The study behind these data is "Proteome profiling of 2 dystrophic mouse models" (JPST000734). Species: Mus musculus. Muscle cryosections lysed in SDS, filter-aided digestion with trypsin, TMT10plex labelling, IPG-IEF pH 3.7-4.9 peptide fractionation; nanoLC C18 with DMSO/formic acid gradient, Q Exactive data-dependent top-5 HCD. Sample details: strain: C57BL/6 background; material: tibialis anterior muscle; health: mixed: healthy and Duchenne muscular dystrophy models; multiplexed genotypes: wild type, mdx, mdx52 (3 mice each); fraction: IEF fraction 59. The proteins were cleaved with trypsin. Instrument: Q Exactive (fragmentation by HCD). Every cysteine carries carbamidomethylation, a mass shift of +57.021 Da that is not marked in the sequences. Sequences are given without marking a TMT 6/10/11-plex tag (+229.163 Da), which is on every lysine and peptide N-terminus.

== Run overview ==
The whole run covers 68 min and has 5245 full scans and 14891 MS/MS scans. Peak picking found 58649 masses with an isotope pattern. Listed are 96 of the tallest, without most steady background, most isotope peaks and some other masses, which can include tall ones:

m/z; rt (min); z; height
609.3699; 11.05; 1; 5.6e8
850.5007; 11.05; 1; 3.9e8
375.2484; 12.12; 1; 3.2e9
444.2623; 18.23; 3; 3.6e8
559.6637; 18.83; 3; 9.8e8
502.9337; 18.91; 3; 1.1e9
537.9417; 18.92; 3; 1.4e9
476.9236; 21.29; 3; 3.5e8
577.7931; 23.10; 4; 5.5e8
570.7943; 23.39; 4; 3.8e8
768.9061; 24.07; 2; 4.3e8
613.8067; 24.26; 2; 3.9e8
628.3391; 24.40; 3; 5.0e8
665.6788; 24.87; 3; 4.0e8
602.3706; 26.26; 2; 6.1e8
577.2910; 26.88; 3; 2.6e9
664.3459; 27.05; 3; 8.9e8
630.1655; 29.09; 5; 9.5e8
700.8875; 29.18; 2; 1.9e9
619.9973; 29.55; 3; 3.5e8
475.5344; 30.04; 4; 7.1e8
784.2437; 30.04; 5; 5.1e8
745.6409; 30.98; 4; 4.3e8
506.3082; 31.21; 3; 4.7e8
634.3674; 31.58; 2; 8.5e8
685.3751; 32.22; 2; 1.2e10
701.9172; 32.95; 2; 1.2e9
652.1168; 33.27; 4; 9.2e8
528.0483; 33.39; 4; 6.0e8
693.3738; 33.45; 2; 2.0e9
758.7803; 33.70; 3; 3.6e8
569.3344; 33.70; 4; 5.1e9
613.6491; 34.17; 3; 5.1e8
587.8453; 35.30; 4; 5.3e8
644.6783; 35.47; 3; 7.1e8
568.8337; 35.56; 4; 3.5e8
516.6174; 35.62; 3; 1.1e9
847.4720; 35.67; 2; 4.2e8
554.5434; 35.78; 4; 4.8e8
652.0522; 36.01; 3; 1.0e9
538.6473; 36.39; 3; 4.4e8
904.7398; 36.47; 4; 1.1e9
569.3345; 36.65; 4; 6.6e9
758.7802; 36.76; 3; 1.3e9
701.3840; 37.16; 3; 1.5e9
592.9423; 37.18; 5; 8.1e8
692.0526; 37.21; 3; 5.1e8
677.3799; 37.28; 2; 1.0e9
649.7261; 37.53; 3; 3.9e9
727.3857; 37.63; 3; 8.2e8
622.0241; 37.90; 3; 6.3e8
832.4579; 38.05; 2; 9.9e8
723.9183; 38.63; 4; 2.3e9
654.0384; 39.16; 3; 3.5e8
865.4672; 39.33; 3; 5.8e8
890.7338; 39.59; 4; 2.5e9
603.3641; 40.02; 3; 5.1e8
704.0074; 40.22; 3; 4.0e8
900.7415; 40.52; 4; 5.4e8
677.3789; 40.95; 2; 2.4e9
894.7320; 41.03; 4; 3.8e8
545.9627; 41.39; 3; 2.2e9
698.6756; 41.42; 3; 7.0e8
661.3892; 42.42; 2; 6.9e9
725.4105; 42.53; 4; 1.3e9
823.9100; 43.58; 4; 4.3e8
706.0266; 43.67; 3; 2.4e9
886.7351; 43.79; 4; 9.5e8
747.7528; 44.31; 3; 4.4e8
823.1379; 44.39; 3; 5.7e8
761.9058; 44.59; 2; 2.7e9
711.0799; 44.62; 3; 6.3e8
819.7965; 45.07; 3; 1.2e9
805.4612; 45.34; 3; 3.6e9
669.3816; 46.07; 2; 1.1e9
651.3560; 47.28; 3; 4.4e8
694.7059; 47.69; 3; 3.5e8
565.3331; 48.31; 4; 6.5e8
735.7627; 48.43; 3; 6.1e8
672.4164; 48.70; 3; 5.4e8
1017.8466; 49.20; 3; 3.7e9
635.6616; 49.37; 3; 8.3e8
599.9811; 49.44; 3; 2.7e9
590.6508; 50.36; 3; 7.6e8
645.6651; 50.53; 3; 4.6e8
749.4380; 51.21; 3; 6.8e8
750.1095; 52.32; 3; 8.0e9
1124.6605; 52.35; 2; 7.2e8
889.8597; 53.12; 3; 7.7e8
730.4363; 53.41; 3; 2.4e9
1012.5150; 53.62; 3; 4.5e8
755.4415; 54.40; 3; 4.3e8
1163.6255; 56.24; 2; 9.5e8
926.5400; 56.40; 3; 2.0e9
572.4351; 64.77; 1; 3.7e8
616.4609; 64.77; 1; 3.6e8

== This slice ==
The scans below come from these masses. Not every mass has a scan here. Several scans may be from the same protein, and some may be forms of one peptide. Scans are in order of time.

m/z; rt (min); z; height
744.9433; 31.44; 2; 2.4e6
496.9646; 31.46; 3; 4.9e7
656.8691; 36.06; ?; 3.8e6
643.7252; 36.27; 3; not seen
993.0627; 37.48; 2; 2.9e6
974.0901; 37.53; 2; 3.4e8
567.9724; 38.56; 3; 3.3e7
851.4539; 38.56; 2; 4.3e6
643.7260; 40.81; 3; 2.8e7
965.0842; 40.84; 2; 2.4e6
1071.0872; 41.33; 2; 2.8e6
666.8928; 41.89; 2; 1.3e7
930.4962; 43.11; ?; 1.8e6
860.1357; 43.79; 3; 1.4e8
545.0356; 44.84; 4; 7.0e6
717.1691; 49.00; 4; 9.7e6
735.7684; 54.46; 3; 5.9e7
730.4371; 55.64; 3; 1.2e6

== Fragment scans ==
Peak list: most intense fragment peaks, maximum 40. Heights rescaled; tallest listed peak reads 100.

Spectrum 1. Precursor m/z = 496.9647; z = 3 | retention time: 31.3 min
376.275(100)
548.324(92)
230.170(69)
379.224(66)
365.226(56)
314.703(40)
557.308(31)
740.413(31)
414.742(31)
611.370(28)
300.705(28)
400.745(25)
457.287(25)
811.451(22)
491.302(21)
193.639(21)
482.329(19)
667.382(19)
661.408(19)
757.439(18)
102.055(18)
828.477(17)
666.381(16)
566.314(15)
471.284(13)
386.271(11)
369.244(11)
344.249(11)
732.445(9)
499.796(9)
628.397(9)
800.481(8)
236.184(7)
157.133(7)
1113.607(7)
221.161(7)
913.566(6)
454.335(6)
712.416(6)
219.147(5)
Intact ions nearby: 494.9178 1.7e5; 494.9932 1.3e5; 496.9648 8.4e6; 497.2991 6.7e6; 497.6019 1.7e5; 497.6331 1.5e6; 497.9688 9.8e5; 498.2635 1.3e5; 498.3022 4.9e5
Fragment annotation: 102.055 immonium E, 193.639 b1++, 230.170 tag ion, 314.703 b3++, 376.275 y1+, 379.224 b4++, 386.271 b1+, 414.742 b5++, 471.284 b6++, 482.329 b2-NH3+, 491.302 y2+, 499.796 b7++, 548.324 y3+, 557.308 b8++, 611.370 b3-NH3+, 628.397 b3+, 661.408 y4+, 732.445 y5+, 740.413 b4-NH3+, 757.439 b4+, 800.481 a5+, 811.451 b5-NH3+, 828.477 b5+, 1113.607 b8+
Best match: RIEEALGDK [99%]
Protein: Beta-enolase (Eno3, P21550)

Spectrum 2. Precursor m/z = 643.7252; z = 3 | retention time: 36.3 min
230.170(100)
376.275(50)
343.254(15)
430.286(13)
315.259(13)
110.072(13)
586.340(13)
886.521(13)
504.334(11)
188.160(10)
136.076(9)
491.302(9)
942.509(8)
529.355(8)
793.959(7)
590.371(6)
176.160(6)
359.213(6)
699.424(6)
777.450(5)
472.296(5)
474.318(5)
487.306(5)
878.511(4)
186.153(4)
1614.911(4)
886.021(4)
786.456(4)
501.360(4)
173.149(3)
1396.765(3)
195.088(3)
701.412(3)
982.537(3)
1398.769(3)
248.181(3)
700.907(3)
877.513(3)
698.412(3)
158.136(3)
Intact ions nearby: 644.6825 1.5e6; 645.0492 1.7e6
Fragment annotation: 230.170 tag ion, 315.259 a1+, 343.254 b1+, 376.275 y1+, 430.286 b2+, 474.318 y4++, 491.302 y2+, 501.360 a3+, 529.355 b3+, 590.371 y3+, 700.907 y8++, 701.412 y8++ isotope, 777.450 b10++, 793.959 y10++, 982.537 b7+
Best match: LSVVD(-h2o)QEKVDK [75%] / LSVVDQE(-h2o)KVDK [10%]
These differ only in where the modification sits.
Protein: Beta-enolase (Eno3, P21550)

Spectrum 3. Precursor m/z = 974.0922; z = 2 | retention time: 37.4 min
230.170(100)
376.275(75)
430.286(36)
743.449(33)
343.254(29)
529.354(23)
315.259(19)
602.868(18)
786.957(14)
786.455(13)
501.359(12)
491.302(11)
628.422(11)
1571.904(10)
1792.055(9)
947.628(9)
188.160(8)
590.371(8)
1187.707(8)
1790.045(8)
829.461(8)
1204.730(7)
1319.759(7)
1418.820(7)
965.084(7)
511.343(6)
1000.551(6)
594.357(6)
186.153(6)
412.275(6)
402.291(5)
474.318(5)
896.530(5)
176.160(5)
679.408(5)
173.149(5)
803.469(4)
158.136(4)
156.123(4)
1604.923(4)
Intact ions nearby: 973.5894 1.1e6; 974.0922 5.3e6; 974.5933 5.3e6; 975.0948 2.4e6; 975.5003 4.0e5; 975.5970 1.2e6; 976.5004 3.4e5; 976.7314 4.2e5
Fragment annotation: 230.170 tag ion, 315.259 a1+, 343.254 b1+, 376.275 y1+, 402.291 a2+, 412.275 b2-H2O+, 430.286 b2+, 491.302 y2+, 501.359 a3+, 511.343 b3-H2O+, 529.354 b3+, 590.371 y3+, 594.357 y6-NH3++, 602.868 y6++, 628.422 b4+, 679.408 b8++, 743.449 b5+, 786.455 b10++, 786.957 b10++ isotope, 947.628 y4+, 965.084 p-H2O++, 1000.551 b7+, 1187.707 y6-NH3+, 1204.730 y6+, 1319.759 y7+, 1418.820 y8+, 1571.904 b10+, 1604.923 y10+
Best match: LSVVDQEKVDK [99%]
Protein: Beta-enolase (Eno3, P21550)

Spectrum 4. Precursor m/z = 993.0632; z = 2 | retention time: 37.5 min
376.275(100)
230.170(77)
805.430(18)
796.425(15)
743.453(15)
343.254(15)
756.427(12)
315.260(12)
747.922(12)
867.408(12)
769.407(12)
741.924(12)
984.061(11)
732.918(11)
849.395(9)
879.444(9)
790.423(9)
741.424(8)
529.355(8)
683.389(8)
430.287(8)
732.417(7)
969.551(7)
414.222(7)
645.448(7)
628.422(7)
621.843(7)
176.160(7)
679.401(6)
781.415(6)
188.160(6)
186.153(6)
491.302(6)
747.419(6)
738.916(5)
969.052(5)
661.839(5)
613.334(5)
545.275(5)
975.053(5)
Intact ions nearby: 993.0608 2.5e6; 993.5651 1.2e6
Against scan 3, this peptide measures about 37.94 Da heavier. The peaks in common include that scan's b1+, b2+, b3+, b4+, b5+, y1+ and y2+. Moved by the same mass, divided by the ion's charge: scan 3's b10++ to 805.430, y6++ to 621.843.
Fragment annotation: 230.170 tag ion, 315.260 a1+, 343.254 b1+, 376.275 y1+, 430.287 b2+, 491.302 y2+, 529.355 b3+, 613.334 y6-NH3++, 621.843 y6++, 628.422 b4+, 738.916 b9-H2O++, 743.453 b5+, 747.922 b9++, 796.425 b10-H2O++, 805.430 b10++, 984.061 p-H2O++
Best match: LSVVDQEKVDK with a calcium ion in place of two protons (+37.947 Da) (unlocalised) [90%]
Protein: Beta-enolase (Eno3, P21550)

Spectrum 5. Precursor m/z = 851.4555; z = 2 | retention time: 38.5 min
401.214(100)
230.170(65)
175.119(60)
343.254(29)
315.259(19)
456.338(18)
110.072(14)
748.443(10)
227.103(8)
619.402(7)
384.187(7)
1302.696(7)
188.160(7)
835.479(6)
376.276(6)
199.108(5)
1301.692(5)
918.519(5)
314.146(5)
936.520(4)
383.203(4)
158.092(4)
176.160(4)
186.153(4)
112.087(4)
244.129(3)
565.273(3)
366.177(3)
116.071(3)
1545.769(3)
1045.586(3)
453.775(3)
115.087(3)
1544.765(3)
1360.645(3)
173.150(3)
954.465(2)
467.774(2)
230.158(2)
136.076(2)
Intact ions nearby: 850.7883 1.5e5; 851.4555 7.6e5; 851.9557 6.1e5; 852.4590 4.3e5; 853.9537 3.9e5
Fragment annotation: 110.072 immonium H, 112.087 immonium R-NH3, 136.076 immonium Y, 158.092 y1-NH3+, 175.119 y1+, 199.108 internal-PE-CO, 227.103 internal-PE, 230.170 tag ion, 315.259 a1+, 343.254 b1+, 366.177 internal-HLD, 383.203 y3-H2O+, 384.187 y3-NH3+, 401.214 y3+, 456.338 b2+, 619.402 b3+, 748.443 b4+, 835.479 b5+, 918.519 b6-H2O+, 936.520 b6+, 954.465 y8+, 1301.692 b9+, 1302.696 b9+ isotope
Best match: ILYESTHLDPER [99%]
Protein: Cytochrome c oxidase assembly protein COX20, mitochondrial (Cox20, Q9D7J4)

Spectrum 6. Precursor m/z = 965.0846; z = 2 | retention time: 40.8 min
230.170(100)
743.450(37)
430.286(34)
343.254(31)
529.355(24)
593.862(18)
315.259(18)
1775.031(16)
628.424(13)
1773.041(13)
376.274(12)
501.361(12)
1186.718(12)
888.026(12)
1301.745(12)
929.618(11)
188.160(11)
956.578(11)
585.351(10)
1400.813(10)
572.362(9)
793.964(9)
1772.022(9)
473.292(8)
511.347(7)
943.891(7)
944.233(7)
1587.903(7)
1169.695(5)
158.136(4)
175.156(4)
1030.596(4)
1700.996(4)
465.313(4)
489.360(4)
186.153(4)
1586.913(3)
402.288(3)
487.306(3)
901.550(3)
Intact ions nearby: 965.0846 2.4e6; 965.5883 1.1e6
Compared with scan 3, this peptide measures about 18.02 Da lighter. The peaks in common include that scan's b1+, b2+, b3+, b4+, b5+ and y1+. Shifted by that mass, divided by the ion's charge: that scan's y2+ to 473.292, y3+ to 572.362, y4+ to 929.618, y6+ to 1186.718, y6++ to 593.862.
Fragment annotation: 230.170 tag ion, 315.259 a1+, 343.254 b1+, 376.274 y1+, 402.288 a2+, 430.286 b2+, 473.292 y2+, 487.306 internal-EK, 501.361 a3+, 511.347 b3-H2O+, 529.355 b3+, 572.362 y3+, 585.351 y6-NH3++, 593.862 y6++, 628.424 b4+, 743.450 b5+, 793.964 y10++, 929.618 y4+, 956.578 p-NH3++, 1169.695 y6-NH3+, 1186.718 y6+, 1301.745 y7+, 1400.813 y8+, 1586.913 y10+
Best match: LSVVDQEKVD(-h2o)K [90%]
Protein: Beta-enolase (Eno3, P21550)

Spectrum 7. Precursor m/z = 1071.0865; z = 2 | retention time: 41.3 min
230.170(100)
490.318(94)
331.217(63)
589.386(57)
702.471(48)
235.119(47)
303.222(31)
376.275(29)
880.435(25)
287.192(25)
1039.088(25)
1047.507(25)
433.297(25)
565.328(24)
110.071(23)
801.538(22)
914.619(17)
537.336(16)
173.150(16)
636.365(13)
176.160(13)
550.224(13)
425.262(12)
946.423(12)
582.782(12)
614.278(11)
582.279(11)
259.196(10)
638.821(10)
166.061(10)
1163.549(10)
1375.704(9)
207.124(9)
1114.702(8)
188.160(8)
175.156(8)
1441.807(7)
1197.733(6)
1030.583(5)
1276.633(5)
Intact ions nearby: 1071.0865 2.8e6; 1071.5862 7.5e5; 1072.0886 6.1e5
Fragment annotation: 110.071 immonium H, 207.124 internal-PH-CO, 230.170 tag ion, 235.119 internal-PH, 303.222 a1+, 331.217 b1+, 376.275 y1+, 433.297 y2+, 490.318 y3+, 537.336 a3+, 550.224 internal-PHAED, 565.328 b3+, 589.386 y4+, 614.278 b9++, 636.365 b4+, 702.471 y5+, 801.538 y6+, 880.435 b6+, 914.619 y7+, 1039.088 p-CH4SO++, 1114.702 y9+, 1163.549 b9-CH4SO+, 1197.733 y10-CH4SO+, 1276.633 b10-CH4SO+, 1375.704 b11-CH4SO+, 1441.807 y12-CH4SO+
Best match: TPHAEDM(ox)AELVIVGGK [99%]
Protein: Cadherin-13 (Cdh13, Q9WTR5)

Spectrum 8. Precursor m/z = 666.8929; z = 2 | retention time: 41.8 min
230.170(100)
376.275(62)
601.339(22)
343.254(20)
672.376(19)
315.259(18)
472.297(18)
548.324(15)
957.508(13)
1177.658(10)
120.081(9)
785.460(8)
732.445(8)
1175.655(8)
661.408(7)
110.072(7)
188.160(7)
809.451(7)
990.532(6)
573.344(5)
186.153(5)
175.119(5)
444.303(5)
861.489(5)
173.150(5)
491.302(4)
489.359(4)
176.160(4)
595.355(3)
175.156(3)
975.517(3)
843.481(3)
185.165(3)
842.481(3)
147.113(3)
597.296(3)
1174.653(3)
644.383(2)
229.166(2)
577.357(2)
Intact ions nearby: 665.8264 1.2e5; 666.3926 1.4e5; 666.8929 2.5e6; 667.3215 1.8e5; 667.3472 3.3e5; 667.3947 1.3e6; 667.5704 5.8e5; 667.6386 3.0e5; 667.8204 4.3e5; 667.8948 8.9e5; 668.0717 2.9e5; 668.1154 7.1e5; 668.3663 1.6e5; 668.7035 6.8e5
Relative to scan 1, this peptide measures about 156.10 Da lighter. Recurring here: that scan's y1+, y2+, y3+, y4+ and y5+. Shifted by that mass: that scan's b3+ to 472.297 (b2+ here), b4+ to 601.339 (b3+ here), b5+ to 672.376 (b4+ here), b8+ to 957.508 (b7+ here).
Fragment annotation: 230.170 tag ion, 315.259 a1+, 343.254 b1+, 376.275 y1+, 444.303 a2+, 472.297 b2+, 491.302 y2+, 548.324 y3+, 573.344 a3+, 601.339 b3+, 644.383 y4-NH3+, 661.408 y4+, 672.376 b4+, 732.445 y5+, 785.460 b5+, 842.481 b6+, 843.481 y6-H2O+, 861.489 y6+, 957.508 b7+, 990.532 y7+
Best match: IEEALGDK [99%]
Protein: Beta-enolase (Eno3, P21550)

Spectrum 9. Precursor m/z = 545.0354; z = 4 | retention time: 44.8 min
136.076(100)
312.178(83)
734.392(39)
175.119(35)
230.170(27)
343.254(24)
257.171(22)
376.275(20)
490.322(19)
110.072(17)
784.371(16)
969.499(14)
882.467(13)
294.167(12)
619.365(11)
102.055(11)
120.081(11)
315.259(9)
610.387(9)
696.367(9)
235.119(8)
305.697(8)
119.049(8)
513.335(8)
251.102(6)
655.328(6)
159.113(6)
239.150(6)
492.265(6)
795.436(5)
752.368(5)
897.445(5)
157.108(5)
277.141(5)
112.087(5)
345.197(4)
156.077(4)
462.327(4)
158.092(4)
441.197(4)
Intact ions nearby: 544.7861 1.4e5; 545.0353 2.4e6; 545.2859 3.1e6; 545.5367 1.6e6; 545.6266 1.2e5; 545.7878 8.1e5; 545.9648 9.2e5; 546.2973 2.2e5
Fragment annotation: 102.055 immonium E, 110.072 immonium H, 112.087 immonium R-NH3, 120.081 immonium F, 136.076 immonium Y, 157.108 y1-H2O+, 158.092 y1-NH3+, 175.119 y1+, 230.170 tag ion, 251.102 internal-YS, 294.167 y2-H2O+, 312.178 y2+, 315.259 a1+, 343.254 b1+, 441.197 internal-PVED, 462.327 a2+, 490.322 b2+, 619.365 b3+, 734.392 b4+, 752.368 y6+
Best match: LFEDYSSVVRPVEDHR [99%]
Protein: Acetylcholine receptor subunit alpha (Chrna1, P04756)

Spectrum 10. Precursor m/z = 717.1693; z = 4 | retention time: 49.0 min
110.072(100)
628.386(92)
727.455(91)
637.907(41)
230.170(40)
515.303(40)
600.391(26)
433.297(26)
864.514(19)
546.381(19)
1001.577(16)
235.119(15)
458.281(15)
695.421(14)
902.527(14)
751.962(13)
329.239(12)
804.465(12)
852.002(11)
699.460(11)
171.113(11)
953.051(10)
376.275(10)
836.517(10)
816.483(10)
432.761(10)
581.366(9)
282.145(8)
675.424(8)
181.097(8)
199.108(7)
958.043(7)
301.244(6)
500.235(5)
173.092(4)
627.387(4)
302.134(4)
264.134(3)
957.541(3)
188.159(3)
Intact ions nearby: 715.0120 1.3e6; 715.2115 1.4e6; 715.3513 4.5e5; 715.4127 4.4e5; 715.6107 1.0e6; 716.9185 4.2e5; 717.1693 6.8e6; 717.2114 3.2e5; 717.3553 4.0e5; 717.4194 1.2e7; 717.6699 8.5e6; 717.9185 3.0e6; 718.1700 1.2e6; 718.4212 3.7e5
Fragment annotation: 110.072 immonium H, 171.113 internal-GI, 173.092 internal-TA, 181.097 internal-PT-H2O, 199.108 internal-PT, 230.170 tag ion, 235.119 internal-HP, 301.244 a1+, 302.134 internal-TAE, 329.239 b1+, 376.275 y1+, 432.761 b6++, 433.297 y2+, 458.281 b2+, 500.235 internal-PTTAE, 515.303 b3+, 546.381 y3+, 581.366 y6++, 600.391 a4+, 628.386 b4+, 637.907 y7++, 675.424 y4+, 695.421 y8++, 699.460 a5+, 727.455 b5+, 751.962 y9++, 804.465 y5+, 816.483 y10++, 836.517 a6+, 852.002 y11++, 864.514 b6+, 902.527 y12++, 953.051 y13++, 1001.577 y14++
Best match: VEGIVHPTTAEIDLKEEIGK [99%]
Protein: Core histone macro-H2A.2 (Macroh2a2, Q8CCK0)

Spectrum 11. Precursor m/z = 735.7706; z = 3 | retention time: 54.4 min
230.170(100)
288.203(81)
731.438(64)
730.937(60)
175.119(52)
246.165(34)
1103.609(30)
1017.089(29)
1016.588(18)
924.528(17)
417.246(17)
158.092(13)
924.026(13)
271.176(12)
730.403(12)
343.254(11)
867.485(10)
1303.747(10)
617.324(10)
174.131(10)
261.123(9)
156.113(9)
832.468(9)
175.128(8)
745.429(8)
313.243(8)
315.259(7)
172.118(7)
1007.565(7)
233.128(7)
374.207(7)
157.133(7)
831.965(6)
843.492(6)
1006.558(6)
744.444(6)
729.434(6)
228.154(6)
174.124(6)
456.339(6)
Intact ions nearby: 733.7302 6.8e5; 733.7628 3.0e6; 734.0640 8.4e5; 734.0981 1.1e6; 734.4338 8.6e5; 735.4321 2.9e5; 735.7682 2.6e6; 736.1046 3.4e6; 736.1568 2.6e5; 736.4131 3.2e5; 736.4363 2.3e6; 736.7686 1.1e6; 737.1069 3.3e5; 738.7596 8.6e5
Fragment annotation: no assignments
Best match: unknown

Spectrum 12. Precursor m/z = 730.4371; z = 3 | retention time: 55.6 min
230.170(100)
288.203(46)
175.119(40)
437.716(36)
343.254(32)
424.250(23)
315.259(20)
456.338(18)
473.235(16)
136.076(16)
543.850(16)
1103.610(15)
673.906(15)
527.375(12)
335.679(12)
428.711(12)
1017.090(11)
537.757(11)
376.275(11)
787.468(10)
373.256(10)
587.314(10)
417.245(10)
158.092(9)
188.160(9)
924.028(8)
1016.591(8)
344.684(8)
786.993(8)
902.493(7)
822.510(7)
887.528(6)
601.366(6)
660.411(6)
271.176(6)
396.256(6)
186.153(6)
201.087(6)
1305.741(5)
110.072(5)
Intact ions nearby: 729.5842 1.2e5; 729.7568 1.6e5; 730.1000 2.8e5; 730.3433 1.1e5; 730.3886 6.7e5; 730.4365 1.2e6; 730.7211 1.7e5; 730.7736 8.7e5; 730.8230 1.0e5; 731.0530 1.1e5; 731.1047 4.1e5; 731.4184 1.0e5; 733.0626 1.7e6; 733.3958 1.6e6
Fragment annotation: 136.076 immonium Y, 158.092 y1-NH3+, 175.119 y1+, 201.087 internal-AE, 230.170 tag ion, 271.176 y2-NH3+, 288.203 y2+, 315.259 a1+, 343.254 b1+, 417.245 y3+, 456.338 b2+, 527.375 b3+, 543.850 b6++, 673.906 b8++, 786.993 b10++, 822.510 b11++, 924.028 y14++, 1103.610 y9+
Best match: ILASDKPYILAEELR [99%]
Protein: Alpha-actinin-2 (Actn2, Q9JI91)

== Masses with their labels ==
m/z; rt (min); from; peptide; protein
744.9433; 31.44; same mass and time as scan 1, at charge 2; RIEEALGDK; Eno3
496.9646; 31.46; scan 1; RIEEALGDK; Eno3
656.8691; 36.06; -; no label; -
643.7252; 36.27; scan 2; LSVVD(-h2o)QEKVDK (site uncertain); Eno3
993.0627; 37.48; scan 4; LSVVDQEKVDK + a calcium ion in place of two protons (+37.947 Da) (site open); Eno3
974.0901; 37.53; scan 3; LSVVDQEKVDK; Eno3
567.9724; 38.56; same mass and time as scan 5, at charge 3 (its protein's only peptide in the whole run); ILYESTHLDPER; Cox20 (rests on one peptide)
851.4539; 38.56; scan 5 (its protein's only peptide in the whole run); ILYESTHLDPER; Cox20 (rests on one peptide)
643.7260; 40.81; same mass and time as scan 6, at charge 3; LSVVDQEKVD(-h2o)K; Eno3
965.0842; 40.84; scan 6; LSVVDQEKVD(-h2o)K; Eno3
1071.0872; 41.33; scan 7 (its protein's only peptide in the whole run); TPHAEDM(ox)AELVIVGGK; Cdh13 (rests on one peptide)
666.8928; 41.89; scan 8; IEEALGDK; Eno3
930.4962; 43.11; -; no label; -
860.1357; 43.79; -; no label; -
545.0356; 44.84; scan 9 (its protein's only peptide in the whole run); LFEDYSSVVRPVEDHR; Chrna1 (rests on one peptide)
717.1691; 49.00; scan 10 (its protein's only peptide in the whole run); VEGIVHPTTAEIDLKEEIGK; Macroh2a2 (rests on one peptide)
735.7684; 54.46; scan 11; no label; -
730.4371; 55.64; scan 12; ILASDKPYILAEELR; Actn2

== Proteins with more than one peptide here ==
- Scans 1, 2, 3, 4, 6 and 8: 3 peptides of Beta-enolase (Eno3, P21550). These scans cover residues 82-92 and 412-420 of its 434 residues.